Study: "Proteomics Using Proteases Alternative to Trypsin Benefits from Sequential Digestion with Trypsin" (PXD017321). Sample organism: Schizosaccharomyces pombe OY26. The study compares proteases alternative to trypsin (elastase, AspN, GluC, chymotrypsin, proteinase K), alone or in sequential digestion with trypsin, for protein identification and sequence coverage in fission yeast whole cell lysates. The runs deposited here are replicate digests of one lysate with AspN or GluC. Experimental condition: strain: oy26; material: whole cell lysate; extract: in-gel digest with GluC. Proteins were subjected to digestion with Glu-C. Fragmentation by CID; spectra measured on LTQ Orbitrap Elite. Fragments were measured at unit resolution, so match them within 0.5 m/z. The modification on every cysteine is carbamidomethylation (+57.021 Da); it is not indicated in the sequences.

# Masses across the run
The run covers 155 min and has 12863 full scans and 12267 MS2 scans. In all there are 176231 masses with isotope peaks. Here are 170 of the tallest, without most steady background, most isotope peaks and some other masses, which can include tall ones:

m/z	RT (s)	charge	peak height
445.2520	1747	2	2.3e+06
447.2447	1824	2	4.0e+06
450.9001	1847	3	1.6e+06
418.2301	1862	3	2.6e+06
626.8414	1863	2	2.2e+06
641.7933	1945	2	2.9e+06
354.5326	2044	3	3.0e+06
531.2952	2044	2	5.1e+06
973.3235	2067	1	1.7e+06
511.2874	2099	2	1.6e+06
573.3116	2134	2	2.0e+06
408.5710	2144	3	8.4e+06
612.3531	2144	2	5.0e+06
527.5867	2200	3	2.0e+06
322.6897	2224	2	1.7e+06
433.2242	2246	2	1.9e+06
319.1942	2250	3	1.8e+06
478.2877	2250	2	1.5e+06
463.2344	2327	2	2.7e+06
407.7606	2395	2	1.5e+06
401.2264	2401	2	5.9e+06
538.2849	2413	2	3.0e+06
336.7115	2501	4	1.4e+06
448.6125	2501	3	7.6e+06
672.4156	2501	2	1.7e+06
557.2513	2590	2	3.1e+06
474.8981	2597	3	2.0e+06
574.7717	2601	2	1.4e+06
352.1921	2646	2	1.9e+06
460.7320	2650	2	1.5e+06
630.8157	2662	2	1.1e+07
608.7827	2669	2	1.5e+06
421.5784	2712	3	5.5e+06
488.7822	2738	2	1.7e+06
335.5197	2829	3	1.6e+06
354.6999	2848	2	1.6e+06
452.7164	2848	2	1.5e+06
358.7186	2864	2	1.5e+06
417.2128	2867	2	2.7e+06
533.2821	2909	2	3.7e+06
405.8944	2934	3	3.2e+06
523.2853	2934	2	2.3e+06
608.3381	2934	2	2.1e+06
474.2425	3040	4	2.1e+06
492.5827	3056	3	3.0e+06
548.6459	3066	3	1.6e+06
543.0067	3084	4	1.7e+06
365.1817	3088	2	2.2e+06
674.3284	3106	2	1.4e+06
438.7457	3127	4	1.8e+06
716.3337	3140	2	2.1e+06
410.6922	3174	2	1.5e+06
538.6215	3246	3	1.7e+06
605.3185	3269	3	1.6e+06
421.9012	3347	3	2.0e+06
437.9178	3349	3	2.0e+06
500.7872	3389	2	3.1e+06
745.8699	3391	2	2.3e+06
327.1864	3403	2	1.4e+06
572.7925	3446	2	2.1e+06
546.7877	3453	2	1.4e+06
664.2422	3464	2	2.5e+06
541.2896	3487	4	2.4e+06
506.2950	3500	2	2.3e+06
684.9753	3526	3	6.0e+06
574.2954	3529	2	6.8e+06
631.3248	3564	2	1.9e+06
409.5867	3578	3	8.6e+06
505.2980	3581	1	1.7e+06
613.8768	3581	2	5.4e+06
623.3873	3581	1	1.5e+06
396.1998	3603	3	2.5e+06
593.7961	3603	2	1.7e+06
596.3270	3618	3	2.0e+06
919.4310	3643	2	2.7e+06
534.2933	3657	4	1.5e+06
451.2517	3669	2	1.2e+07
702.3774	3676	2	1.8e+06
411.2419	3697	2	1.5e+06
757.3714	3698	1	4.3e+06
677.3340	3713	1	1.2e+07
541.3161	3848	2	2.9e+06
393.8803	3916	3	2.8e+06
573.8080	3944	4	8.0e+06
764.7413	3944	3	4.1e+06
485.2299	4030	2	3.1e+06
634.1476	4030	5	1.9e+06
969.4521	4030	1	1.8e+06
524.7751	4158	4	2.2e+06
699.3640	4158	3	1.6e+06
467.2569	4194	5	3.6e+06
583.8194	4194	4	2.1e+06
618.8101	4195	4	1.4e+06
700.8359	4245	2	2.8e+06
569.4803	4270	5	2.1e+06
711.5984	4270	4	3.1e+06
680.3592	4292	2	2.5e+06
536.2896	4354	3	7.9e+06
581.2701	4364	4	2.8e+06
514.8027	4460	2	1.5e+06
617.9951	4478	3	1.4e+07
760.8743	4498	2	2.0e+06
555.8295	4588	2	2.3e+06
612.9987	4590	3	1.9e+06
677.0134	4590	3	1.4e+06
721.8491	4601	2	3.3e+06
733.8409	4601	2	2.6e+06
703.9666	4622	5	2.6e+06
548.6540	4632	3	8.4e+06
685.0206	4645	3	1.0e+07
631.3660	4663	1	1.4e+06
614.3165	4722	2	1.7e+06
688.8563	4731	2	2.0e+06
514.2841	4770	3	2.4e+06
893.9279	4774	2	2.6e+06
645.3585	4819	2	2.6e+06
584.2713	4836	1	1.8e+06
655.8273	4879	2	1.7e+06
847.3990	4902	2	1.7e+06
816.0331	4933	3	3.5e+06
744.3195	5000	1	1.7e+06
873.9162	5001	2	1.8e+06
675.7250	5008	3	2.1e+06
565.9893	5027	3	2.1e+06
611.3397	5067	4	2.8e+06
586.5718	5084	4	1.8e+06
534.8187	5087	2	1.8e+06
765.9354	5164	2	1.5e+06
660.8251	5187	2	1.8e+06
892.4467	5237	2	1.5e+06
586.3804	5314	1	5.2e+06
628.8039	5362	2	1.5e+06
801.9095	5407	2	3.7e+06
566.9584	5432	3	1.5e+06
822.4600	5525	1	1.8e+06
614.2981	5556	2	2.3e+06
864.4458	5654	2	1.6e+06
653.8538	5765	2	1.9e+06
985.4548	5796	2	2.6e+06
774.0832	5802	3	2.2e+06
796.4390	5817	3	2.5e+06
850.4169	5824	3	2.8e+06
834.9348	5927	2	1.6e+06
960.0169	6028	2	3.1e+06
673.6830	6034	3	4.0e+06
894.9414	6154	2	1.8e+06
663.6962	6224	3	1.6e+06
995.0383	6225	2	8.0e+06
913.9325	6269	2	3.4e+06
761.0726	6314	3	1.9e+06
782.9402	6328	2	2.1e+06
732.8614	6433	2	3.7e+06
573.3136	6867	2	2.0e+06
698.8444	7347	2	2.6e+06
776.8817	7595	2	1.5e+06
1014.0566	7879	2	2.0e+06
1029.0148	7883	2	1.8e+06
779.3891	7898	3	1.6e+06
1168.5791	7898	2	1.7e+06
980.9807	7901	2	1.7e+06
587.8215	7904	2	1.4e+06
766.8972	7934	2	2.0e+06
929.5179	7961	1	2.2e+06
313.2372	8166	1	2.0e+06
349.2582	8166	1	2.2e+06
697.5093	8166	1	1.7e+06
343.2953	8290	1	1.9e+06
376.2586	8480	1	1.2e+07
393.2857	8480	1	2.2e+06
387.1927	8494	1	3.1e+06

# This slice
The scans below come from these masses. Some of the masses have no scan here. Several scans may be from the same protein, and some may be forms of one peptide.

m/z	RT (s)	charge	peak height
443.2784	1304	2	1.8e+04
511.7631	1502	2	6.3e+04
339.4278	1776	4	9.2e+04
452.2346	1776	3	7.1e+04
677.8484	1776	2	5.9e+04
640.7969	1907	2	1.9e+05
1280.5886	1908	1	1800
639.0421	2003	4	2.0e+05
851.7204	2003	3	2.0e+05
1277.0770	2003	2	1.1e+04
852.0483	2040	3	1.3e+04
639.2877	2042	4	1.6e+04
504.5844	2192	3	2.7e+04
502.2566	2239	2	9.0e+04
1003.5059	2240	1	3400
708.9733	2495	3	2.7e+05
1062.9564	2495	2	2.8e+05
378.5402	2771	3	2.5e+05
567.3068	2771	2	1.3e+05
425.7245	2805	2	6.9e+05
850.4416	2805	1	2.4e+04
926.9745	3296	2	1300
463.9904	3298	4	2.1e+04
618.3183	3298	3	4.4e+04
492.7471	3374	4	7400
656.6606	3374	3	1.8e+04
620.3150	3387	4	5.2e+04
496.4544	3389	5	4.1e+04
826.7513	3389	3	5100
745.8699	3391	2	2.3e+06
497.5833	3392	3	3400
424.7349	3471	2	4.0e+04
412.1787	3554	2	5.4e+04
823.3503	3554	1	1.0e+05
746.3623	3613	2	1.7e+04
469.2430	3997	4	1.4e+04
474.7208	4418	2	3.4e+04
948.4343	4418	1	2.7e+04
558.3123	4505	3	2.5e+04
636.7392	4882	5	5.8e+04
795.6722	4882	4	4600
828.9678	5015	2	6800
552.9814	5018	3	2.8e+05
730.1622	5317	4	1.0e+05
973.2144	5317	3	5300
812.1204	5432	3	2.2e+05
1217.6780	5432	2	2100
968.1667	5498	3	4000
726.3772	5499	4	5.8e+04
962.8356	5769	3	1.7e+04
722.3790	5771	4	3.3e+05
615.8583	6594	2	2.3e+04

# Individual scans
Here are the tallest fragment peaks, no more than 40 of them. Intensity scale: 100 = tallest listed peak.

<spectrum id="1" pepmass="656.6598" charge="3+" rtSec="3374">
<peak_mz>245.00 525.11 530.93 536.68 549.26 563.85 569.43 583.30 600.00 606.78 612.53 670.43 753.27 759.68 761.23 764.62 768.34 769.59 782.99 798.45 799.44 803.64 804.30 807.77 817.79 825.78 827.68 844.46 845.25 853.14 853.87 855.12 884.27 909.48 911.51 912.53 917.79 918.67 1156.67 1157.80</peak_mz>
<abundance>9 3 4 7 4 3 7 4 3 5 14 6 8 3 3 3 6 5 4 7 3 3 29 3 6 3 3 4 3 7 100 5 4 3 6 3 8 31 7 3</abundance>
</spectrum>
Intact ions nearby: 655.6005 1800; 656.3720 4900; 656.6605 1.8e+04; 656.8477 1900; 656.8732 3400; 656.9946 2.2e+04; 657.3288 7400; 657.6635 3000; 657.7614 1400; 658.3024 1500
Proposed peptide: SNLDIHKDKLDQQAVED (confidence 99%)
Source protein: Iron-sulfur cluster biogenesis chaperone, mitochondrial (ssc1, P22774)
Identified fragments: y2-H2O (245.00), b16+++ (612.53), b13++ (768.34), y7 (804.30), y14++ (827.68), b15++ (853.87)

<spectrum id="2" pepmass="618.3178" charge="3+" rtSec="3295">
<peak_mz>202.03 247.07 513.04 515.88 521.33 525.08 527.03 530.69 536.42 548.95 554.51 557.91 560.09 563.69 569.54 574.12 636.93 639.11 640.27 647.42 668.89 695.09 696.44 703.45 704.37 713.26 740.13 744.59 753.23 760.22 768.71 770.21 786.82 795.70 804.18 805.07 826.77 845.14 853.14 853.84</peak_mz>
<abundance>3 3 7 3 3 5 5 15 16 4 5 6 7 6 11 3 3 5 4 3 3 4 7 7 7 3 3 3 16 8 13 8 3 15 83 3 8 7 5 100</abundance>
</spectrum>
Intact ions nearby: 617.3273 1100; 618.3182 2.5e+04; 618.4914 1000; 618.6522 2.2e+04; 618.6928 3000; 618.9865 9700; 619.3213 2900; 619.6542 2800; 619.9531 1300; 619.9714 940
Against scan 1, this peptide measures about 115.03 Da lighter. The peaks in common include scan 1's b13++ and b15++. Shifted by that mass, divided by the ion's charge: that scan's y14++ to 770.21 (y13++ here).
Proposed peptide: SNLDIHKDKLDQQAVE (confidence 90%)
Source protein: Iron-sulfur cluster biogenesis chaperone, mitochondrial (ssc1, P22774)
Identified fragments: b2 (202.03), y2 (247.07), b14+++ (536.42), b15+++ (569.54), b13++ (768.71), y13++ (770.21), b14++ (804.18), y14++ (826.77), b15++ (853.84)

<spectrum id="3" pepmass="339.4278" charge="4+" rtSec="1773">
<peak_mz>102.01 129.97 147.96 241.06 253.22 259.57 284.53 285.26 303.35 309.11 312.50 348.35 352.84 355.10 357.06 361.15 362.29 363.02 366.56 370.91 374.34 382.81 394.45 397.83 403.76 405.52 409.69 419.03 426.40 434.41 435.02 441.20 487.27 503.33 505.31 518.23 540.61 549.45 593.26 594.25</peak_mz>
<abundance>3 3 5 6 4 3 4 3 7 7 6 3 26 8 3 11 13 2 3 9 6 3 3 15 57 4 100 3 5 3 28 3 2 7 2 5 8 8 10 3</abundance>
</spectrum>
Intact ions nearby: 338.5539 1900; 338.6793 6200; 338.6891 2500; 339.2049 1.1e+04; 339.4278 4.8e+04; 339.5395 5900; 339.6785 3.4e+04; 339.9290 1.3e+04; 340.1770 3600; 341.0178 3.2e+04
Proposed peptide: KYRASDMARKE (confidence 99%)
Source protein: Iron-sulfur cluster biogenesis chaperone, mitochondrial (ssc1, P22774)
Identified fragments: y1 (147.96), b6++ (361.15), y10+++ (409.69), y4 (503.33)

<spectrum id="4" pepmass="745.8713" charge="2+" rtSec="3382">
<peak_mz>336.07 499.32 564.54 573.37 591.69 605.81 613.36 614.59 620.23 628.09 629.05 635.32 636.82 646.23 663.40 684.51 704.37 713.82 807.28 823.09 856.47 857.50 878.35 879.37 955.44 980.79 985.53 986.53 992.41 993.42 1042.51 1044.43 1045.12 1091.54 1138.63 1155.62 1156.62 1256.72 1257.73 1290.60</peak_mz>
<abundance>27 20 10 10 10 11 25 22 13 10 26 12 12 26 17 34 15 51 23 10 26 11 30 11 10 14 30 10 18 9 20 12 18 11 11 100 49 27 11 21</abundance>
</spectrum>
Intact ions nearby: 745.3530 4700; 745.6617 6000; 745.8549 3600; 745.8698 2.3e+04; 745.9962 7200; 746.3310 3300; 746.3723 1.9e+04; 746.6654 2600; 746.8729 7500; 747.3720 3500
Proposed peptide: TVAKVNAGDEGITSE (confidence 99%)
Source protein: Iron-sulfur cluster biogenesis chaperone, mitochondrial (ssc1, P22774)
Identified fragments: y3 (336.07), b5 (499.32), b6 (613.36), b13++ (629.05), y6 (635.32), b7 (684.51), y8 (807.28), b9 (856.47), b9 isotope (857.50), y9 (878.35), y9 isotope (879.37), b10 (985.53), b10 isotope (986.53), y10 (992.41), y10 isotope (993.42), b11 (1042.51), y11 (1091.54), b12-NH3 (1138.63), b12 (1155.62), b12 isotope (1156.62), b13 (1256.72), b13 isotope (1257.73), y13 (1290.60)

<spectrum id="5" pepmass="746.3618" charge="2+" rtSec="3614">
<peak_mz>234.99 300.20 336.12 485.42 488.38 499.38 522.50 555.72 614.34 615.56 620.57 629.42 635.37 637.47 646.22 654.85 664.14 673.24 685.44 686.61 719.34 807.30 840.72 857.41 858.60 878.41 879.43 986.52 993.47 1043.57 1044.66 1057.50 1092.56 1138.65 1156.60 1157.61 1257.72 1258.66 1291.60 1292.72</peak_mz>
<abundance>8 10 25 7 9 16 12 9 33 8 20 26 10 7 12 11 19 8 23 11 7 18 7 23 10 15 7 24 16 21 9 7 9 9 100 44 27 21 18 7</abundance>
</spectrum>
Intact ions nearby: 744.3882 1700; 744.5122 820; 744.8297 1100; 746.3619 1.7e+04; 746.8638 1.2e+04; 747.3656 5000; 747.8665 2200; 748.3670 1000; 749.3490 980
Compared with scan 4, this peptide measures about 0.98 Da heavier. Recurring here: scan 4's b5, b13++, y3, y6, y8 and y9.
Proposed peptide: TVAKVN[+0.9840]AGDEGITSE (confidence 98%)
Source protein: Iron-sulfur cluster biogenesis chaperone, mitochondrial (ssc1, P22774)
Identified fragments: y2 (234.99), y3 (336.12), b5 (499.38), b11++ (522.50), b6 (614.34), b13++ (629.42), y6 (635.37), y13-H2O++ (637.47), b7 (685.44), b7 isotope (686.61), y8 (807.30), b9 (857.41), b9 isotope (858.60), y9 (878.41), y9 isotope (879.43), b10 (986.52), y10 (993.47), b11 (1043.57), b11 isotope (1044.66), y11 (1092.56), b12-H2O (1138.65), b12 (1156.60), b12 isotope (1157.61), b13 (1257.72), b13 isotope (1258.66), y13 (1291.60), y13 isotope (1292.72)

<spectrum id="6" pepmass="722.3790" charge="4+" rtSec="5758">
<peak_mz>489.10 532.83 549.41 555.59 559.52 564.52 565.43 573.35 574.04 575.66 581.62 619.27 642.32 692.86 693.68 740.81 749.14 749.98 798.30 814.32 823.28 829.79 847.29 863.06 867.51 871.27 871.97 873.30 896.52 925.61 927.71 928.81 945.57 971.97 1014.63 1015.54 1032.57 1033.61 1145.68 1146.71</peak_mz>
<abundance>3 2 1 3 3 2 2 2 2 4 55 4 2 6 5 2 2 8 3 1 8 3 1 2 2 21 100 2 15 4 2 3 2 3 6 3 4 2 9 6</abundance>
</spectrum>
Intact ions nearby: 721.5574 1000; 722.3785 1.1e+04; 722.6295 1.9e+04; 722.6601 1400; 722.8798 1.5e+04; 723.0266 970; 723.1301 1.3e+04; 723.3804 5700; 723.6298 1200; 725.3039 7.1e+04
Proposed peptide: LSSLSKTDISLPFITADATGPKHINME (confidence 90%)
Source protein: Iron-sulfur cluster biogenesis chaperone, mitochondrial (ssc1, P22774)
Identified fragments: y16+++ (581.62), y13++ (692.86), y15++ (823.28), y16++ (871.27), y25+++ (896.52), y8 (925.61), b10-H2O (1014.63), b10 (1032.57), b10 isotope (1033.61), b11 (1145.68), b11 isotope (1146.71)

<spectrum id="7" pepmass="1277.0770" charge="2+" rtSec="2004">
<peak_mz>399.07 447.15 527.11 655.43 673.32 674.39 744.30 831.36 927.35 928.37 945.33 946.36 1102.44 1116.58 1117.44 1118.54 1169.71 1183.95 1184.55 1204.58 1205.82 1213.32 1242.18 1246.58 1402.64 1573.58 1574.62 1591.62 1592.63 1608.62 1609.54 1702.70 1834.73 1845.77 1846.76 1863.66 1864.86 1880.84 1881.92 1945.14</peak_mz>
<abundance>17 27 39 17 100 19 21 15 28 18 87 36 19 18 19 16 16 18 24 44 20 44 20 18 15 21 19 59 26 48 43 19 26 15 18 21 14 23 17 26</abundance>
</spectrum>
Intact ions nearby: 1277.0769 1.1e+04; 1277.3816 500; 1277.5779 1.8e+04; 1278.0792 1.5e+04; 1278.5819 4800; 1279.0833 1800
Proposed peptide: SVYKNQNQGNESSGDNSAPEGDKK (confidence 90%)
Source protein: Iron-sulfur cluster biogenesis chaperone, mitochondrial (ssc1, P22774)
Identified fragments: y4 (447.15), y6 (673.32), y6 isotope (674.39), y7 (744.30), y8 (831.36), y9-H2O (927.35), y9 (945.33), y9 isotope (946.36), y21++ (1102.44), b10-NH3 (1116.58), y11 (1117.44), y11 isotope (1118.54), y22++ (1183.95), y12 (1204.58), y16-H2O (1573.58), y16 (1591.62), y16 isotope (1592.63), b15 (1608.62), b15 isotope (1609.54), y17-NH3 (1702.70), b18-NH3 (1863.66), b18-NH3 isotope (1864.86), b18 (1880.84), b18 isotope (1881.92)

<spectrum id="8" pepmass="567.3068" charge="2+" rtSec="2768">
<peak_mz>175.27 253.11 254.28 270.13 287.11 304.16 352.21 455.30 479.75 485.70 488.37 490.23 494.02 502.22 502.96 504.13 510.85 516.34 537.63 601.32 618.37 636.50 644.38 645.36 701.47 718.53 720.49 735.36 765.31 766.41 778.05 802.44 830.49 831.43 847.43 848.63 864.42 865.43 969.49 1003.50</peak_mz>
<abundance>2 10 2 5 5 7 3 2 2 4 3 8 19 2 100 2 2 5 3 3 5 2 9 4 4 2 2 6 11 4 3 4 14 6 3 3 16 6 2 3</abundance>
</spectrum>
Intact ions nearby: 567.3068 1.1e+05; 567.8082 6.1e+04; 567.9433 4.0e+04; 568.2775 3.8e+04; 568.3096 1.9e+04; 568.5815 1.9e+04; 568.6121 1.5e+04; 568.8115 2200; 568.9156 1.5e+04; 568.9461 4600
Proposed peptide: IRVFQGERE (confidence 99%)
Source protein: Iron-sulfur cluster biogenesis chaperone, mitochondrial (ssc1, P22774)
Identified fragments: b2-NH3 (253.11), b2 (270.13), y2-NH3 (287.11), y2 (304.16), b3-NH3 (352.21), a4 (488.37), y4 (490.23), b8++ (494.02), y8++ (510.85), b4 (516.34), y5-NH3 (601.32), y5 (618.37), b5 (644.38), b5 isotope (645.36), b6 (701.47), y6 (765.31), y6 isotope (766.41), a7 (802.44), b7 (830.49), b7 isotope (831.43), y7-NH3 (847.43), y7 (864.42), y7 isotope (865.43), b8-NH3 (969.49), y8-NH3 (1003.50)

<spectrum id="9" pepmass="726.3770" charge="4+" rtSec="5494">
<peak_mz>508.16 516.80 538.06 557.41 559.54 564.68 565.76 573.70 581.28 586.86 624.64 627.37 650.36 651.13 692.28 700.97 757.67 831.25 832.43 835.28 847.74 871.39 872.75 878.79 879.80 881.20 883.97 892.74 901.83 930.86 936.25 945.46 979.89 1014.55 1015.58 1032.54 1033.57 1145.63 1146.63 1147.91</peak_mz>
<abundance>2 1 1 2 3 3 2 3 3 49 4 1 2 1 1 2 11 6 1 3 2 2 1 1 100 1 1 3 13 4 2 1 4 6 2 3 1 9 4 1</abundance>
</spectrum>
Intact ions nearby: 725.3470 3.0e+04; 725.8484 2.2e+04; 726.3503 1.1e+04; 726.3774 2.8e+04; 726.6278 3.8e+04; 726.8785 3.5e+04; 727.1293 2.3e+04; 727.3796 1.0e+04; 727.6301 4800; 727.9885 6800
Against scan 6, the neutral mass is about 15.99 Da heavier. Recurring here: scan 6's b10 and b11. Shifted by that mass, divided by the ion's charge: scan 6's y13++ to 700.97, y15++ to 831.25, y16+++ to 586.86, y25+++ to 901.83.
Proposed peptide: LSSLSKTDISLPFITADATGPKHINM[+15.9949]E (confidence 98%)
Source protein: Iron-sulfur cluster biogenesis chaperone, mitochondrial (ssc1, P22774)
Identified fragments: y16+++ (586.86), y13++ (700.97), y14++ (757.67), y15++ (831.25), y16++ (879.80), y25+++ (901.83), y17++ (936.25), b10-H2O (1014.55), b10 (1032.54), b10 isotope (1033.57), b11 (1145.63), b11 isotope (1146.63)

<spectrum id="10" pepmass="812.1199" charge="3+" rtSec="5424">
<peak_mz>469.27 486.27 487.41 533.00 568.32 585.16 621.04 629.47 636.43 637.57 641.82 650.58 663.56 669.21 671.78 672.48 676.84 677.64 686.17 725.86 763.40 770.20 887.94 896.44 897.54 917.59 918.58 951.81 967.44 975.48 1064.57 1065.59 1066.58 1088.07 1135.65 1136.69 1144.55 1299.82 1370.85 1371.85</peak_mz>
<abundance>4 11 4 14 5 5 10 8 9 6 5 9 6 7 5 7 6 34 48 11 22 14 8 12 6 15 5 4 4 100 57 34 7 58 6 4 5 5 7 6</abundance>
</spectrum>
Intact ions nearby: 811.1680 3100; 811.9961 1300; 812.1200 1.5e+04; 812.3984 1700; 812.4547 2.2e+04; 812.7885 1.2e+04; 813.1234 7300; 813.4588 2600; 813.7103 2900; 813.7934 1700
Proposed peptide: NKLIGNFQLTGIAPAPKGQPQIE (confidence 90%)
Source protein: Iron-sulfur cluster biogenesis chaperone, mitochondrial (ssc1, P22774)
Identified fragments: y4 (486.27), y4 isotope (487.41), y10++ (533.00), y11++ (568.32), b12++ or b19+++ (650.58), b13++ (686.17), b22+++ (763.40), b15++ (770.20), y8 (896.44), y9 (967.44), b19++ (975.48), y10 (1064.57), y10 isotope (1065.59), b21++ (1088.07), y11 (1135.65), y11 isotope (1136.69), b12 (1299.82), b13 (1370.85), b13 isotope (1371.85)

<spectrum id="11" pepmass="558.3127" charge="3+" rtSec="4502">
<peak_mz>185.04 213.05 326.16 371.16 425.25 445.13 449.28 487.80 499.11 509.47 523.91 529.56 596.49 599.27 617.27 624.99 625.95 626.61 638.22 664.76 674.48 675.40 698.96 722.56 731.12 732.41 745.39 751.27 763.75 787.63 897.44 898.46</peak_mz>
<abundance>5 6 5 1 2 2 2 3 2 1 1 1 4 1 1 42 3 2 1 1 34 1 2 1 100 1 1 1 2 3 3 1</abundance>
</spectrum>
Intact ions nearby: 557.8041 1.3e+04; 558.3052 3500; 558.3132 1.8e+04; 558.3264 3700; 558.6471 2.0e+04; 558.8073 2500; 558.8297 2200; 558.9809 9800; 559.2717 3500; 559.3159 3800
Proposed peptide: VILVGGMTRM[+15.9949]PRVVE (confidence 75%) or VILVGGM[+15.9949]TRMPRVVE (confidence 25%)
The peaks do not settle the modification site.
Source protein: Iron-sulfur cluster biogenesis chaperone, mitochondrial (ssc1, P22774)
Identified fragments, assuming the first: a2 (185.04), b2 (213.05), b3 (326.16), y13+++ (487.80), y10++ (596.49), y11++ (624.99), y12++ (674.48), y13++ (731.12), y14++ (787.63)

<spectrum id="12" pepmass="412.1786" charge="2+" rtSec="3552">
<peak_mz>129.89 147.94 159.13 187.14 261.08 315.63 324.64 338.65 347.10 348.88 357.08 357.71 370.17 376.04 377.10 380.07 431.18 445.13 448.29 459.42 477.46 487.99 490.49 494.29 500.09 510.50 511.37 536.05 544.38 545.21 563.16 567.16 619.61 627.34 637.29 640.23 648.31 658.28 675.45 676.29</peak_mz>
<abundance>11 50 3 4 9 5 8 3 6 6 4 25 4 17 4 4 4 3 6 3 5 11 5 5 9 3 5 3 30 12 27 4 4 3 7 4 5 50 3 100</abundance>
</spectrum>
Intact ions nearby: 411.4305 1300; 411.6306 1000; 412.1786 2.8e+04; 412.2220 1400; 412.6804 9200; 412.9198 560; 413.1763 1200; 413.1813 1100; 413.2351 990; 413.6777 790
Proposed peptide: SVCTDIE (confidence 95%)
Source protein: Iron-sulfur cluster biogenesis chaperone, mitochondrial (ssc1, P22774)
Identified fragments: y1-H2O (129.89), y1 (147.94), a2 (159.13), b2 (187.14), y2 (261.08), b3 (347.10), y3 (376.04), y3 isotope (377.10), b4 (448.29), b5 (563.16), y5 (637.29), a6 (648.31), b6-H2O (658.28), b6 (676.29)

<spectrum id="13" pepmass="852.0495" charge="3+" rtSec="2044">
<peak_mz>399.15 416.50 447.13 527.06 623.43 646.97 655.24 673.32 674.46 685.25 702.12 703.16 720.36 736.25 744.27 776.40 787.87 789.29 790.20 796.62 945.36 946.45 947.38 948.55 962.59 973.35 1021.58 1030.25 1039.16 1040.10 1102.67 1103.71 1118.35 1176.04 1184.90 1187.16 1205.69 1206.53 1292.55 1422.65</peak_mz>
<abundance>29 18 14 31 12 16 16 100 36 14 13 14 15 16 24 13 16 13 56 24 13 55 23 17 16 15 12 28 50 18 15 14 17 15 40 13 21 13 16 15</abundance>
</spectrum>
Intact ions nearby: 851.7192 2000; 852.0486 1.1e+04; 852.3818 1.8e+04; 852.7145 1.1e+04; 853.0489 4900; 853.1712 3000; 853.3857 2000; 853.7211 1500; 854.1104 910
Relative to scan 7, the neutral mass is about 0.99 Da heavier. The peaks in common include that scan's y4, y6 and y7.
Proposed peptide: SVYKNQNQGNESSGDN[+0.9840]SAPEGDKK (confidence 85%) or something else (confidence 15%)
Source protein: Iron-sulfur cluster biogenesis chaperone, mitochondrial (ssc1, P22774)
Identified fragments: y8++ (416.50), y4 (447.13), y13++ (646.97), y19+++ or y6-H2O (655.24), y6 (673.32), y6 isotope (674.46), b6 (720.36), y7 (744.27), y16-H2O++ (787.87), y22+++ (790.20), b8-NH3 (945.36), y9 (946.45), y9 isotope (947.38), b8 (962.59), y20++ (1039.16), y11 (1118.35), y22++ (1184.90), y12 (1205.69), y12 isotope (1206.53), y13 (1292.55)

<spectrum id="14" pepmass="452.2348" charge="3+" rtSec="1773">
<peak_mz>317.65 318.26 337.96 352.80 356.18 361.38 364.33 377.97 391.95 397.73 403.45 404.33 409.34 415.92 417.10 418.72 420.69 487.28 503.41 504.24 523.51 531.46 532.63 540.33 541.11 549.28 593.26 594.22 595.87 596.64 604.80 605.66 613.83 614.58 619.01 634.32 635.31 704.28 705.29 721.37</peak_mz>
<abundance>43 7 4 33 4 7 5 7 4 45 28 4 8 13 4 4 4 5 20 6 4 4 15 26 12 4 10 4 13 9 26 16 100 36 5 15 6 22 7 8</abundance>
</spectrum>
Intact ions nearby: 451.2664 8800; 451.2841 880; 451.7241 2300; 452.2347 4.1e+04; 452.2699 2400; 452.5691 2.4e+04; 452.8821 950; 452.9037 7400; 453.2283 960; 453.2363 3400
Proposed peptide: KYRASDMARKE (confidence 99%)
Source protein: Iron-sulfur cluster biogenesis chaperone, mitochondrial (ssc1, P22774)
Identified fragments: y5++ (317.65), b6++ (361.38), b10+++ (403.45), y7++ (418.72), y4 (503.41), y4 isotope (504.24), y9++ (532.63), b9++ (540.33), b10++ or y10-H2O++ (604.80), y10++ (613.83), y5 (634.32), y5 isotope (635.31), b6 (721.37)

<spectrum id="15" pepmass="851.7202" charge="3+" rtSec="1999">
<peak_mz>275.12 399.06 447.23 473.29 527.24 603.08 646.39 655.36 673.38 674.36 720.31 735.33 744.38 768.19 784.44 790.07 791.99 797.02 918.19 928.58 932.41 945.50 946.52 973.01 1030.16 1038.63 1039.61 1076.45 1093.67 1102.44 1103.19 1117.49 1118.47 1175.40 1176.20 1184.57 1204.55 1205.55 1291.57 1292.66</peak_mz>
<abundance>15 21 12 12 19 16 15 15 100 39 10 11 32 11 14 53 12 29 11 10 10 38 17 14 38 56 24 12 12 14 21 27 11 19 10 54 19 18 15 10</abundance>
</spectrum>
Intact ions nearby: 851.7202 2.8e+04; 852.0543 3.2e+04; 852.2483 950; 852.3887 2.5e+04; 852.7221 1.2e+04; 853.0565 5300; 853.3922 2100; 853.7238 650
Same neutral mass as scan 7, in a different charge state and at about the same time. Shared peaks include scan 7's y4, y6, y7, y9, y11, y12 and y21++.
Proposed peptide: SVYKNQNQGNESSGDNSAPEGDKK (confidence 99%)
Source protein: Iron-sulfur cluster biogenesis chaperone, mitochondrial (ssc1, P22774)
Identified fragments: y2 (275.12), y4 (447.23), y9++ (473.29), y12++ (603.08), y13++ (646.39), y6-H2O (655.36), y6 (673.38), y6 isotope (674.36), b6 (720.31), y21+++ (735.33), y7 (744.38), y15++ (768.19), y22+++ (790.07), y9 (945.50), y9 isotope (946.52), y20++ (1038.63), y21-H2O++ (1093.67), y21++ (1102.44), y11 (1117.49), y11 isotope (1118.47), y12 (1204.55), y12 isotope (1205.55), y13 (1291.57), y13 isotope (1292.66)

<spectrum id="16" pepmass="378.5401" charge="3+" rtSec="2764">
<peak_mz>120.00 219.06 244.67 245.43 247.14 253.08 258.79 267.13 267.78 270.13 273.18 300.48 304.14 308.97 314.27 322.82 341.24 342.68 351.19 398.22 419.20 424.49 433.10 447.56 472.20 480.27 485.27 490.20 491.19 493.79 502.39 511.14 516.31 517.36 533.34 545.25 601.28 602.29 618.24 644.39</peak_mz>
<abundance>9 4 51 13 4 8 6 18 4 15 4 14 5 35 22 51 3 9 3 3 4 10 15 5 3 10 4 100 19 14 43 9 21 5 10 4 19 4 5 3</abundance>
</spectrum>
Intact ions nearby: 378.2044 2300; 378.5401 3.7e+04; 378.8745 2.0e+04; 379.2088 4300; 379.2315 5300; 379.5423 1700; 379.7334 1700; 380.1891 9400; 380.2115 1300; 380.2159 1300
The same neutral mass as scan 8, in a different charge state and at about the same time. Shared peaks include scan 8's b2, b4, b5, b8++, y2, y4, y5 and y8++.
Proposed peptide: IRVFQGERE (confidence 99%)
Source protein: Iron-sulfur cluster biogenesis chaperone, mitochondrial (ssc1, P22774)
Identified fragments: imm F (120.00), b2-NH3 (253.08), b4++ (258.79), b2 (270.13), y2 (304.14), b5++ (322.82), a3 (341.24), b6-NH3++ or b6-H2O++ (342.68), y3 (433.10), y4-H2O (472.20), y4 (490.20), y4 isotope (491.19), b8++ (493.79), y8++ (511.14), b4 (516.31), b4 isotope (517.36), y5 (618.24), b5 (644.39)

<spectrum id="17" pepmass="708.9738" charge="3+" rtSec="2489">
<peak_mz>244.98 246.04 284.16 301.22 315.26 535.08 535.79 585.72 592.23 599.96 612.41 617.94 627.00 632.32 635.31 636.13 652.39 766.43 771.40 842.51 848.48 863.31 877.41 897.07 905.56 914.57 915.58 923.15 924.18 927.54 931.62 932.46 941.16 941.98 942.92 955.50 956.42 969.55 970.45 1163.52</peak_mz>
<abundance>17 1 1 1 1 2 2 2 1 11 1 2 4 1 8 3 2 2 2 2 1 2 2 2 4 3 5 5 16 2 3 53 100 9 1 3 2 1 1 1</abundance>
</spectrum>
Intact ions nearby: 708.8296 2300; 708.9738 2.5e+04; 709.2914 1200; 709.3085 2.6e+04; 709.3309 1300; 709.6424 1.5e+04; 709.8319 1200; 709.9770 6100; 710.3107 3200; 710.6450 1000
Proposed peptide: SVYKNQNQGNESSGDNSAPE (confidence 90%)
Source protein: Iron-sulfur cluster biogenesis chaperone, mitochondrial (ssc1, P22774)
Identified fragments: y2 (244.98), y9 (863.31), b17++ (905.56), b18++ (941.16)

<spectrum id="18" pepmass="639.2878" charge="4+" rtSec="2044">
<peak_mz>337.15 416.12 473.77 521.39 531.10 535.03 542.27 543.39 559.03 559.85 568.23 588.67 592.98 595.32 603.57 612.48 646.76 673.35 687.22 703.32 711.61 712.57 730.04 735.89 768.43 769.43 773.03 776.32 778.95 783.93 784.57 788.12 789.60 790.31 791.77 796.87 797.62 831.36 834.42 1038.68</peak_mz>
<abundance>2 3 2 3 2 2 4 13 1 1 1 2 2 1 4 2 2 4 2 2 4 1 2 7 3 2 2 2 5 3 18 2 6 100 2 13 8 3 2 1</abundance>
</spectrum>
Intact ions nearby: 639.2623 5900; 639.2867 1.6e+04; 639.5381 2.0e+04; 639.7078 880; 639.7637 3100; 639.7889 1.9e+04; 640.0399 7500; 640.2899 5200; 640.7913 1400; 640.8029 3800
The same neutral mass as scan 13, at another charge and at about the same time. Shared peaks include scan 13's y6, y8++ and y22+++.
Proposed peptide: SVYKNQNQGNESSGDN[+0.9840]SAPEGDKK (confidence 95%)
Source protein: Iron-sulfur cluster biogenesis chaperone, mitochondrial (ssc1, P22774)
Identified fragments: y8++ (416.12), y9++ (473.77), y12++ (603.57), y6 (673.35), y14++ (711.61), y21+++ (735.89), y15++ (768.43), y22+++ (790.31), y16++ (796.87), y8 (831.36)

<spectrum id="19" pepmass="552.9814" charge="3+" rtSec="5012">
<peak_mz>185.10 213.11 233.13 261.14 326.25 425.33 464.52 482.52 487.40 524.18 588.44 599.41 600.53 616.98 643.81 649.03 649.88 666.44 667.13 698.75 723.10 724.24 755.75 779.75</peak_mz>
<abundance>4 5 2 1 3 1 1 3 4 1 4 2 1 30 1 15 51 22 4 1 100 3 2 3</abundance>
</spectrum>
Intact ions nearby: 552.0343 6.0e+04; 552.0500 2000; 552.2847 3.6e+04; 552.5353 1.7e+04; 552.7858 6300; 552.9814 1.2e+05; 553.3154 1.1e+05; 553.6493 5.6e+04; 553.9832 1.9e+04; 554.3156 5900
Proposed peptide: VILVGGMTRMPRVVE (confidence 99%)
Source protein: Iron-sulfur cluster biogenesis chaperone, mitochondrial (ssc1, P22774)
Identified fragments: a2 (185.10), b2 (213.11), b3 (326.25), b4 (425.33), y10++ (588.44), y5 (599.41), y11++ (616.98), y12++ (666.44), y13++ (723.10), y14++ (779.75)

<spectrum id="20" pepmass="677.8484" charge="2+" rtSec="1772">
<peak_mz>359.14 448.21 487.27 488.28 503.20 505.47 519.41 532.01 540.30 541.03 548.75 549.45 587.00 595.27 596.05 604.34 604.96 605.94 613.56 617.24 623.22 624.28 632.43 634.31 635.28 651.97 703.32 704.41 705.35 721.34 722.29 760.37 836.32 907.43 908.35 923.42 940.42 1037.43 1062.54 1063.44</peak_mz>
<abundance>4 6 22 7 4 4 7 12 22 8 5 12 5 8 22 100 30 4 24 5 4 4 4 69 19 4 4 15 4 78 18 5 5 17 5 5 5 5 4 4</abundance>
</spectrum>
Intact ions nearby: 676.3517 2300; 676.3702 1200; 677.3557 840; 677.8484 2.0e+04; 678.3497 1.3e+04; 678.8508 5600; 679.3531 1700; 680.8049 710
Same neutral mass as scan 14, in a different charge state and at about the same time. Shared peaks include scan 14's b6, b9++, y4 and y5.
Proposed peptide: KYRASDMARKE (confidence 99%)
Source protein: Iron-sulfur cluster biogenesis chaperone, mitochondrial (ssc1, P22774)
Identified fragments: b3 (448.21), y4 (503.20), b4 (519.41), b9++ (540.30), b10++ (604.34), y10-H2O++ (604.96), y5-NH3 (617.24), y5 (634.31), y5 isotope (635.28), b6-H2O (703.32), b6-NH3 (704.41), b6-NH3 isotope (705.35), b6 (721.34), b6 isotope (722.29), y7 (836.32), y8 (907.43), y8 isotope (908.35), b8 (923.42), b9-NH3 (1062.54)

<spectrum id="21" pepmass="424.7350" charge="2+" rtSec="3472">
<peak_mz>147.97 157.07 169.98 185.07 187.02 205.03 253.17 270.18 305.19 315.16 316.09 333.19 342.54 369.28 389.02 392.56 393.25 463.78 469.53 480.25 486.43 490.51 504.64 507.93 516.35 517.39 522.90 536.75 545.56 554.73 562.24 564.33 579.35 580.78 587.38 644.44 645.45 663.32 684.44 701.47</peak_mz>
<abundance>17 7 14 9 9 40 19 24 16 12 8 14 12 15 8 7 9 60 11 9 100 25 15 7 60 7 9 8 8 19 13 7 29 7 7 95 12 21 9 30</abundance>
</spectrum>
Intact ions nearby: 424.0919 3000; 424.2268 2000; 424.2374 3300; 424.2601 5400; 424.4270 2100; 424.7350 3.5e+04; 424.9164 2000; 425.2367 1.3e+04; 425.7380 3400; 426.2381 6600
Against scan 16, this peptide measures about 285.14 Da lighter. Recurring here: that scan's b2, b4 and b5. Moved by the same mass: that scan's y3 to 147.97 (y1 here), y4 to 205.03 (y2 here), y5 to 333.19 (y3 here).
Proposed peptide: IRVFQGE (confidence 99%)
Source protein: Iron-sulfur cluster biogenesis chaperone, mitochondrial (ssc1, P22774)
Identified fragments: y1 (147.97), y2 (205.03), b2-NH3 (253.17), b2 (270.18), y3-H2O (315.16), y3 (333.19), b3 (369.28), y4 (480.25), b4 (516.35), b4 isotope (517.39), y5-NH3 (562.24), y5 (579.35), b5 (644.44), b5 isotope (645.45), b6-NH3 (684.44), b6 (701.47)

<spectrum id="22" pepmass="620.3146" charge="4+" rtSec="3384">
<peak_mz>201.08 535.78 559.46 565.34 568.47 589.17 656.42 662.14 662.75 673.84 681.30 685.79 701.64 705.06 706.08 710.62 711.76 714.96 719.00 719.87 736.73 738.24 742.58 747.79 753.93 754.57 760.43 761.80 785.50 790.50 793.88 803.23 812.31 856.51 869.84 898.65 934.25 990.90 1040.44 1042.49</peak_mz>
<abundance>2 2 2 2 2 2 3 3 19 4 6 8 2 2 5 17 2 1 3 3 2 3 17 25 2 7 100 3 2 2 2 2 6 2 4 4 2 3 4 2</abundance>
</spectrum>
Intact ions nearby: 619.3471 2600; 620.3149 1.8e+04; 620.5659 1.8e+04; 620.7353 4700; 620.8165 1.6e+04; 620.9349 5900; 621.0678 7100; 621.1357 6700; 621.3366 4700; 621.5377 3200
Proposed peptide: TVAKVNAGDEGITSEDMKKKIDE (confidence 99%)
Source protein: Iron-sulfur cluster biogenesis chaperone, mitochondrial (ssc1, P22774)
Identified fragments: b2 (201.08), a7 (656.42), y11++ (662.75), y12-NH3++ (710.62), y12++ (719.00), y6-H2O (742.58), y13++ (747.79), y6 (760.43), b16-H2O++ (785.50), b11 (1042.49)

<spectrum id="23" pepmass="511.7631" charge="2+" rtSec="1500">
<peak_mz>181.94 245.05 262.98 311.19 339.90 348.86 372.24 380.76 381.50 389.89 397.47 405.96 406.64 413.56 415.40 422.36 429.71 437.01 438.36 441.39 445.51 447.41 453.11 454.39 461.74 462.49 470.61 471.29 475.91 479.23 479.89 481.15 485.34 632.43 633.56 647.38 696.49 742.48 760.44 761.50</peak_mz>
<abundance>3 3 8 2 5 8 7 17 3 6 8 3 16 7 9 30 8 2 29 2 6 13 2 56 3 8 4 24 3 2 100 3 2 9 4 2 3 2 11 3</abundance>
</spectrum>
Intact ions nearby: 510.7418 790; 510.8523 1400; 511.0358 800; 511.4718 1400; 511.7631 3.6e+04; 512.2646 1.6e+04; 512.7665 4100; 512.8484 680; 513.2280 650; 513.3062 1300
Proposed peptide: DM[+15.9949]KKKIDE (confidence 95%)
Source protein: Iron-sulfur cluster biogenesis chaperone, mitochondrial (ssc1, P22774)
Identified fragments: y6++ or b6++ (380.76), b7++ (438.36), y7++ (454.39), y5 (632.43), y5 isotope (633.56), b5 (647.38), y6 or b6 (760.44)

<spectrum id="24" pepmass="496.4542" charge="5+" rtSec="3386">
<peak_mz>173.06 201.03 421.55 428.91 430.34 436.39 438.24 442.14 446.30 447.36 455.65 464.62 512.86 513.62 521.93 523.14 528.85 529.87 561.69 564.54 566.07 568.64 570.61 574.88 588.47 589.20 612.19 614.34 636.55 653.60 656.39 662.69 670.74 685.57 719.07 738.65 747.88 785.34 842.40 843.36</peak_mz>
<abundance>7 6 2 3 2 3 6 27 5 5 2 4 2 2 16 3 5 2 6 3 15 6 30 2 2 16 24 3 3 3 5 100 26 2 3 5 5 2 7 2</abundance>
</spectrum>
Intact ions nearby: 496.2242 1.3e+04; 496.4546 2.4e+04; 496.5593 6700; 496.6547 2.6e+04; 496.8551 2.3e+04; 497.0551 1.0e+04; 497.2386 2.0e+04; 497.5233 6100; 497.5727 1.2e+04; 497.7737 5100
Same neutral mass as scan 22, in a different charge state and at about the same time. The peaks in common include that scan's b2, y11++ and y12++.
Proposed peptide: TVAKVNAGDEGITSEDMKKKIDE (confidence 90%)
Source protein: Iron-sulfur cluster biogenesis chaperone, mitochondrial (ssc1, P22774)
Identified fragments: a2 (173.06), b2 (201.03), b9++ (428.91), y11+++ (442.14), y7++ (446.30), b11++ (521.93), y10++ (612.19), y5-H2O (614.34), y11++ (662.69), y12++ (719.07)

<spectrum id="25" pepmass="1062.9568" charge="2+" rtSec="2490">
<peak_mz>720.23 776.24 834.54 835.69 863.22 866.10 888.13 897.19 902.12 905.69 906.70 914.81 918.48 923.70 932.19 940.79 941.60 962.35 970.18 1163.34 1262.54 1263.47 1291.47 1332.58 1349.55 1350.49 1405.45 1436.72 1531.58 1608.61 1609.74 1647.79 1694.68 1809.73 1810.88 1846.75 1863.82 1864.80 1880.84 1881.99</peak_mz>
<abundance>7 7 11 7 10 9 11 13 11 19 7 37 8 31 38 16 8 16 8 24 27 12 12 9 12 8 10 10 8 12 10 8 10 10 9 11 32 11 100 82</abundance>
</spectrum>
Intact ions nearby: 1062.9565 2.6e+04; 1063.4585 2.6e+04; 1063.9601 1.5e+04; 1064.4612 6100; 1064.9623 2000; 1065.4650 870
The same neutral mass as scan 17, at another charge and at about the same time. Recurring here: that scan's b17++, b18++ and y9.
Proposed peptide: SVYKNQNQGNESSGDNSAPE (confidence 99%)
Source protein: Iron-sulfur cluster biogenesis chaperone, mitochondrial (ssc1, P22774)
Identified fragments: b6 (720.23), y8 (776.24), b7 (834.54), b7 isotope (835.69), y9 (863.22), b17++ (905.69), b18++ (940.79), b8 (962.35), y18++ (970.18), y12 (1163.34), b11 (1262.54), b11 isotope (1263.47), y13 (1291.47), b12-NH3 (1332.58), b12 (1349.55), b12 isotope (1350.49), y14 (1405.45), b13 (1436.72), b15 (1608.61), b15 isotope (1609.74), y16 (1647.79), a16 (1694.68), b17 (1809.73), b17 isotope (1810.88), b18-NH3 (1863.82), b18-NH3 isotope (1864.80), b18 (1880.84), b18 isotope (1881.99)

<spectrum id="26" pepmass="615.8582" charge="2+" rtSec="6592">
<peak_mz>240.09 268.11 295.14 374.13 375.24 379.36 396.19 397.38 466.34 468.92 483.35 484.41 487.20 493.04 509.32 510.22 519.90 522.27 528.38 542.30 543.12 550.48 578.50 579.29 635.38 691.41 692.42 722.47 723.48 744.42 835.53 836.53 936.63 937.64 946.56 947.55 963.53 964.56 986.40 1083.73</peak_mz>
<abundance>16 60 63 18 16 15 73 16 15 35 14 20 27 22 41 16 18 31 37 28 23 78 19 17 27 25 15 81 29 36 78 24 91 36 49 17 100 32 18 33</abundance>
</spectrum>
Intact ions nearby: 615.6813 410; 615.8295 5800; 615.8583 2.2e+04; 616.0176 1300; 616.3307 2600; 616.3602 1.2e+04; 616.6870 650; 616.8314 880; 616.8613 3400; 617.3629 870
Proposed peptide: [+26.0157]-IQQLSLKVFE (confidence 75%) or something else (confidence 25%)
Source protein: Iron-sulfur cluster biogenesis chaperone, mitochondrial (ssc1, P22774), if the peptide is right
Identified fragments: a2 (240.09), b2 (268.11), y2 (295.14), b3-NH3 (379.36), b3 (396.19), b3 isotope (397.38), b8++ (468.92), b4 (509.32), b4 isotope (510.22), y4 (522.27), b9++ (542.30), y5 (635.38), b6-H2O (691.41), y6 (722.47), y6 isotope (723.48), y7 (835.53), y7 isotope (836.53), b8 (936.63), b8 isotope (937.64), y8 (963.53), y8 isotope (964.56), b9 (1083.73)

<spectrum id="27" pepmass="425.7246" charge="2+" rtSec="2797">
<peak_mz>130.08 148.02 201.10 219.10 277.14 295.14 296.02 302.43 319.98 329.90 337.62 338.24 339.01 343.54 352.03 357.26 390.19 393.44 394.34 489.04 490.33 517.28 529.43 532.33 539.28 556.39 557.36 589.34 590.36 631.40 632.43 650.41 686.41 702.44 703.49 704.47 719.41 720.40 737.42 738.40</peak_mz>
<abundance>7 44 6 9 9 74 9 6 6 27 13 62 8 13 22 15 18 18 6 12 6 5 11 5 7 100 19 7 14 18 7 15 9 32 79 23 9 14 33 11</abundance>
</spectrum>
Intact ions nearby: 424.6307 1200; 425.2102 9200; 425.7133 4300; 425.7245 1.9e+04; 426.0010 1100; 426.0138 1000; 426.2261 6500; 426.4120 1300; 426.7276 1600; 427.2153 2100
Proposed peptide: ISRAQFE (confidence 99%)
Source protein: Iron-sulfur cluster biogenesis chaperone, mitochondrial (ssc1, P22774)
Identified fragments: y1-H2O (130.08), y1 (148.02), b2 (201.10), y2-H2O (277.14), y2 (295.14), b3 (357.26), b5-NH3 (539.28), b5 (556.39), b5 isotope (557.36), y5 (650.41), b6-NH3 (686.41), b6 (703.49), b6 isotope (704.47), y6-H2O (719.41), y6-NH3 (720.40), y6 (737.42), y6 isotope (738.40)

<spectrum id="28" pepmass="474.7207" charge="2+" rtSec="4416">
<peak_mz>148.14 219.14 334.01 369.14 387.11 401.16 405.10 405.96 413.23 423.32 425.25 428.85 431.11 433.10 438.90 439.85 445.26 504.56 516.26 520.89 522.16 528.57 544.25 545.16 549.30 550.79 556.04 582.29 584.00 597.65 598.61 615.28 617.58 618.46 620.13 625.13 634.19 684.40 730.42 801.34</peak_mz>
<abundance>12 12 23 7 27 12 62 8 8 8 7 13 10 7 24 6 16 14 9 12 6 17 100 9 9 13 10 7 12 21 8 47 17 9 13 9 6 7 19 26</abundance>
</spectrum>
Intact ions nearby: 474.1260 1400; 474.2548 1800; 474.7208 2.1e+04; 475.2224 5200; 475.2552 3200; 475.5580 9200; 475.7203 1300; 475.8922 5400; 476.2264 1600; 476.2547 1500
Proposed peptide: IEAMVADAE (confidence 99%)
Source protein: Iron-sulfur cluster biogenesis chaperone, mitochondrial (ssc1, P22774)
Identified fragments: y1 (148.14), y2 (219.14), y3 (334.01), y4-H2O (387.11), y4 (405.10), y4 isotope (405.96), b4 (445.26), b5 (544.25), b5 isotope (545.16), b6 (615.28), b7 (730.42), b8 (801.34)

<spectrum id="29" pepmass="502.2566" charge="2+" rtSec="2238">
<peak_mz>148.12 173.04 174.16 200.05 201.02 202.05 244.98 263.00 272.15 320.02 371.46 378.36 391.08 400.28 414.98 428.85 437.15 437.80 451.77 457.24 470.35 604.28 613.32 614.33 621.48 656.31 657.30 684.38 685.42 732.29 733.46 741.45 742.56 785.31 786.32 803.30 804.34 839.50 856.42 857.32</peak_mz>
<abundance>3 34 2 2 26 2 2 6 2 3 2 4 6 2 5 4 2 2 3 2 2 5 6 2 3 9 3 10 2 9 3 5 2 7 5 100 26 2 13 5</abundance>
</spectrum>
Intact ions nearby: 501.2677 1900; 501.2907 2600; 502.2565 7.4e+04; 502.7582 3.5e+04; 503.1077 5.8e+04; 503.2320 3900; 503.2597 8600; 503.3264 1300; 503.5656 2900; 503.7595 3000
Compared with scan 4, this peptide measures about 487.23 Da lighter. Shared peaks include scan 4's b6, b7 and b9. Moved by the same mass: scan 4's y6 to 148.12 (y1 here), y8 to 320.02 (y3 here), y9 to 391.08 (y4 here), y11 to 604.28 (y6 here), y13 to 803.30 (y8 here).
Proposed peptide: TVAKVNAGDE (confidence 99%)
Source protein: Iron-sulfur cluster biogenesis chaperone, mitochondrial (ssc1, P22774)
Identified fragments: y1 (148.12), a2 (173.04), b2 (201.02), y2 (263.00), b3 (272.15), y3 (320.02), y4 (391.08), y9++ (451.77), y6 (604.28), b6 (613.32), b6 isotope (614.33), a7 (656.31), b7 (684.38), b7 isotope (685.42), y7 (732.29), y7 isotope (733.46), b8 (741.45), b8 isotope (742.56), y8-H2O (785.31), y8 (803.30), y8 isotope (804.34), b9 (856.42), b9 isotope (857.32)

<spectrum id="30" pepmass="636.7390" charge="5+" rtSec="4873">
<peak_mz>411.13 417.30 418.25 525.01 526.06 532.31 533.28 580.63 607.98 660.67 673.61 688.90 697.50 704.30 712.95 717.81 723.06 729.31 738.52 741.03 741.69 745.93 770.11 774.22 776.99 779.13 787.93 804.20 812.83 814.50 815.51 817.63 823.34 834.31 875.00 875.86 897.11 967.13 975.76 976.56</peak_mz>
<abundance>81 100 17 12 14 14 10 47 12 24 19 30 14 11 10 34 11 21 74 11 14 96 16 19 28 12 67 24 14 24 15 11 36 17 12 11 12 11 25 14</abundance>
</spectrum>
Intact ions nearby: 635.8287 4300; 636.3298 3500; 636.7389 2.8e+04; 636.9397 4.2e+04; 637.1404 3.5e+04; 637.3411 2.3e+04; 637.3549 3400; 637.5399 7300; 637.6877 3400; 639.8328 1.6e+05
Proposed peptide: SNLDIHKDKLDQQAVEDLRSKITDLRE (confidence 90%)
Source protein: Iron-sulfur cluster biogenesis chaperone, mitochondrial (ssc1, P22774)
Identified fragments: y3 (417.30), y3 isotope (418.25), y4 (532.31), y11++ (673.61), y13++ (787.93), b14++ (804.20), y14++ (823.34), y21+++ (834.31), b17++ (975.76)

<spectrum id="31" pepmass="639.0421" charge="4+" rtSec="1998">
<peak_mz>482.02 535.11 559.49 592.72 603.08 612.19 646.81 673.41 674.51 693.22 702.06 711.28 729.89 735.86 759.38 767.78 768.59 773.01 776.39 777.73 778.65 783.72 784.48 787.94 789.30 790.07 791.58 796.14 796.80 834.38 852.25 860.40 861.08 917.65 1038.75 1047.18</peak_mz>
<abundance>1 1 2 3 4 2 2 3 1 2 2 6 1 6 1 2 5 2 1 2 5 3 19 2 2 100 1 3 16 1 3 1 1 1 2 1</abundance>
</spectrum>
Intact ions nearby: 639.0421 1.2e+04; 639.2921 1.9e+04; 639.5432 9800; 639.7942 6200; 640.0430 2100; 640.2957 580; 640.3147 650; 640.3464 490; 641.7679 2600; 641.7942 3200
Same neutral mass as scan 15, at another charge and at about the same time. Recurring here: scan 15's y6, y12++ and y22+++.
Proposed peptide: SVYKNQNQGNESSGDNSAPEGDKK (confidence 90%)
Source protein: Iron-sulfur cluster biogenesis chaperone, mitochondrial (ssc1, P22774)
Identified fragments: y12++ (603.08), y6 (673.41), y6 isotope (674.51), y14++ (711.28), y22+++ (790.07), y16++ (796.80)

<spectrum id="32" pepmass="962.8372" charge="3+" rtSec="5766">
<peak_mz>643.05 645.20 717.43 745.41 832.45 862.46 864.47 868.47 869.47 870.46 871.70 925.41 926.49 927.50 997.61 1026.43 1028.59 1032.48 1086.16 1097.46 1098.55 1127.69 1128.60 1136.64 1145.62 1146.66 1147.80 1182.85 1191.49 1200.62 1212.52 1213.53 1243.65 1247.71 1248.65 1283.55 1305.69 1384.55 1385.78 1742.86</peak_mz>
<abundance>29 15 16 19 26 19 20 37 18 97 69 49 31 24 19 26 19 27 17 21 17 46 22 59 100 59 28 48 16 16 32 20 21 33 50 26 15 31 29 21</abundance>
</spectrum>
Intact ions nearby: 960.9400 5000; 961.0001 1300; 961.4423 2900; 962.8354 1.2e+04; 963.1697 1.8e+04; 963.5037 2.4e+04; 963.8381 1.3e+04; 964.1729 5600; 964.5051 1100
The same neutral mass as scan 6, in a different charge state and at about the same time. Recurring here: scan 6's b10, b11 and y8.
Proposed peptide: LSSLSKTDISLPFITADATGPKHINME (confidence 99%)
Source protein: Iron-sulfur cluster biogenesis chaperone, mitochondrial (ssc1, P22774)
Identified fragments: b7 (717.43), b8 (832.45), y16-H2O++ (862.46), y7 (868.47), y7 isotope (869.47), b25+++ (870.46), y8 (925.41), y8 isotope (926.49), y9 (1026.43), b10 (1032.48), y10 (1097.46), y10 isotope (1098.55), b11 (1145.62), b11 isotope (1146.66), y11 (1212.52), y11 isotope (1213.53), y23++ (1243.65), b24++ (1247.71), y12 (1283.55), y13 (1384.55)

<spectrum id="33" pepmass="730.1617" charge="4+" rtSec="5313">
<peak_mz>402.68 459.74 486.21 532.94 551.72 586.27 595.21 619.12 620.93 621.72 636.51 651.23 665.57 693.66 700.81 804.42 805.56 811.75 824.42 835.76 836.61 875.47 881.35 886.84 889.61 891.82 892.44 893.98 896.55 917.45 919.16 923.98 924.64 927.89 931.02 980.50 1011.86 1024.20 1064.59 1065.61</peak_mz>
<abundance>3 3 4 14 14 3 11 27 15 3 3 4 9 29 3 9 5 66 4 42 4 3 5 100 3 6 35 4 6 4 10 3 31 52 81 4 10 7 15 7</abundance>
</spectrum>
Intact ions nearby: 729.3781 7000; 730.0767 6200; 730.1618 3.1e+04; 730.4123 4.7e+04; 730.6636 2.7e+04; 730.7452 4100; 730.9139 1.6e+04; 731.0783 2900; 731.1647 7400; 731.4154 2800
Against scan 10, this peptide measures about 483.28 Da heavier. The peaks in common include scan 10's y4, y8, y10 and y10++. Moved by the same mass, divided by the ion's charge: scan 10's b13++ to 927.89 (b17++ here), b15++ to 1011.86 (b19++ here).
Proposed peptide: LVRDNKLIGNFQLTGIAPAPKGQPQIE (confidence 90%)
Source protein: Iron-sulfur cluster biogenesis chaperone, mitochondrial (ssc1, P22774)
Identified fragments: y4 (486.21), y10++ (532.94), b16+++ (595.21), b17+++ (619.12), b23+++ (811.75), y16++ (824.42), b15++ (835.76), b25+++ (886.84), b16++ (892.44), y8 (896.55), b26+++ or a8 (924.64), b17++ (927.89), b19++ (1011.86), y10 (1064.59), y10 isotope (1065.61)

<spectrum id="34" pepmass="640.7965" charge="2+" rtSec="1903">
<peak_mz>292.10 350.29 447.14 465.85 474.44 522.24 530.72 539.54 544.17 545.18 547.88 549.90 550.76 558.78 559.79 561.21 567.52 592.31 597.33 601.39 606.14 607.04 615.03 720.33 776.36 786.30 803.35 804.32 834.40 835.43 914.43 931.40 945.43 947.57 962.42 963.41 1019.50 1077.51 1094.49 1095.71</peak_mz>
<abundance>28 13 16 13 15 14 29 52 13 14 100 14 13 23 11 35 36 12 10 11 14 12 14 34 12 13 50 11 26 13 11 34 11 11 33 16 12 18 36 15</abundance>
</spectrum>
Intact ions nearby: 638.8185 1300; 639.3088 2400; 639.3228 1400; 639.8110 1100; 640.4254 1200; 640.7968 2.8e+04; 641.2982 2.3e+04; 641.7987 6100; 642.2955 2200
Against scan 25, this peptide measures about 844.32 Da lighter. Shared peaks include that scan's b6, b7 and b8. Moved by the same mass, divided by the ion's charge: that scan's b13 to 592.31 (b5 here), y13 to 447.14 (y4 here), y14 to 561.21 (y5 here), y16 to 803.35 (y7 here), y18++ to 547.88 (y9++ here).
Proposed peptide: SVYKNQNQGNE (confidence 99%)
Source protein: Iron-sulfur cluster biogenesis chaperone, mitochondrial (ssc1, P22774)
Identified fragments: b3 (350.29), y4 (447.14), y5-NH3 (544.17), y9++ (547.88), y5 (561.21), b10++ (567.52), b5 (592.31), y10++ (597.33), b6 (720.33), y7-NH3 (786.30), y7 (803.35), y7 isotope (804.32), b7 (834.40), b7 isotope (835.43), y8-NH3 (914.43), y8 (931.40), b8-NH3 (945.43), b8 (962.42), b8 isotope (963.41), b9 (1019.50), y9 (1094.49)

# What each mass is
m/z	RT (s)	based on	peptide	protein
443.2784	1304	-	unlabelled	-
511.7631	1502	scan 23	DM[+15.9949]KKKIDE	ssc1
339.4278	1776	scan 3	KYRASDMARKE	ssc1
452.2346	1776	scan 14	KYRASDMARKE	ssc1
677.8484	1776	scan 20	KYRASDMARKE	ssc1
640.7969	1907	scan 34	SVYKNQNQGNE	ssc1
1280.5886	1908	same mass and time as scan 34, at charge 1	SVYKNQNQGNE	ssc1
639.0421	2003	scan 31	SVYKNQNQGNESSGDNSAPEGDKK	ssc1
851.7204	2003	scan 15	SVYKNQNQGNESSGDNSAPEGDKK	ssc1
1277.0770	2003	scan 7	SVYKNQNQGNESSGDNSAPEGDKK	ssc1
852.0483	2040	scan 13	SVYKNQNQGNESSGDN[+0.9840]SAPEGDKK	ssc1
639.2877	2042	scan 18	SVYKNQNQGNESSGDN[+0.9840]SAPEGDKK	ssc1
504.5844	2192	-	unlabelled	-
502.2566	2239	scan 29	TVAKVNAGDE	ssc1
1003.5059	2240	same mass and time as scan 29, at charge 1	TVAKVNAGDE	ssc1
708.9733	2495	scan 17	SVYKNQNQGNESSGDNSAPE	ssc1
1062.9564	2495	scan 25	SVYKNQNQGNESSGDNSAPE	ssc1
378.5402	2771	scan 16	IRVFQGERE	ssc1
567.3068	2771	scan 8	IRVFQGERE	ssc1
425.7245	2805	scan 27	ISRAQFE	ssc1
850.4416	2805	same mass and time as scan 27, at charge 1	ISRAQFE	ssc1
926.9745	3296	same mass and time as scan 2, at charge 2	SNLDIHKDKLDQQAVE	ssc1
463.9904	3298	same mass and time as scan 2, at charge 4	SNLDIHKDKLDQQAVE	ssc1
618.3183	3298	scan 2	SNLDIHKDKLDQQAVE	ssc1
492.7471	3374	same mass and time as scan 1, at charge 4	SNLDIHKDKLDQQAVED	ssc1
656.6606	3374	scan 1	SNLDIHKDKLDQQAVED	ssc1
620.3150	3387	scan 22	TVAKVNAGDEGITSEDMKKKIDE	ssc1
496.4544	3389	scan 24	TVAKVNAGDEGITSEDMKKKIDE	ssc1
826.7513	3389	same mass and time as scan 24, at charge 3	TVAKVNAGDEGITSEDMKKKIDE	ssc1
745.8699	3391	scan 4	TVAKVNAGDEGITSE	ssc1
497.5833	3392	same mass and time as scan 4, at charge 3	TVAKVNAGDEGITSE	ssc1
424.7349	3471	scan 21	IRVFQGE	ssc1
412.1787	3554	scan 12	SVCTDIE	ssc1
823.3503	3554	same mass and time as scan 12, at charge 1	SVCTDIE	ssc1
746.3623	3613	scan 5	TVAKVN[+0.9840]AGDEGITSE	ssc1
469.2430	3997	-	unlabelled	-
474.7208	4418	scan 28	IEAMVADAE	ssc1
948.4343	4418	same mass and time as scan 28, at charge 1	IEAMVADAE	ssc1
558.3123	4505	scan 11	VILVGGMTRM[+15.9949]PRVVE (site uncertain)	ssc1
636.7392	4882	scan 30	SNLDIHKDKLDQQAVEDLRSKITDLRE	ssc1
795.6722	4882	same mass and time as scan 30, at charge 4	SNLDIHKDKLDQQAVEDLRSKITDLRE	ssc1
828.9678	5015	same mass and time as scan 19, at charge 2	VILVGGMTRMPRVVE	ssc1
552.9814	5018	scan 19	VILVGGMTRMPRVVE	ssc1
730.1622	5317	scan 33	LVRDNKLIGNFQLTGIAPAPKGQPQIE	ssc1
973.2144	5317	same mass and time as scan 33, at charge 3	LVRDNKLIGNFQLTGIAPAPKGQPQIE	ssc1
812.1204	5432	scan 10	NKLIGNFQLTGIAPAPKGQPQIE	ssc1
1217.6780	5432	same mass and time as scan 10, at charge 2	NKLIGNFQLTGIAPAPKGQPQIE	ssc1
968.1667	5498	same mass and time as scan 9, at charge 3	LSSLSKTDISLPFITADATGPKHINM[+15.9949]E	ssc1
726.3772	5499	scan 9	LSSLSKTDISLPFITADATGPKHINM[+15.9949]E	ssc1
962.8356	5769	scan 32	LSSLSKTDISLPFITADATGPKHINME	ssc1
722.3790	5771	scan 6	LSSLSKTDISLPFITADATGPKHINME	ssc1
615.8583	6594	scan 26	[+26.0157]-IQQLSLKVFE (uncertain)	ssc1, if the peptide is right

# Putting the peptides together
- Scans 1, 2, 3, 4, 5, 6, 7, 8, 9, 10, 11, 12, 13, 14, 15, 16, 17, 18, 19, 20, 21, 22, 23, 24, 25, 27, 28, 29, 30, 31, 32, 33 and 34: 20 peptides of Iron-sulfur cluster biogenesis chaperone, mitochondrial (ssc1, P22774). These scans cover residues 316-349, 380-394, 481-516, 555-574, 584-640 and 651-674 of its 674 residues. Scan 26 may belong here too.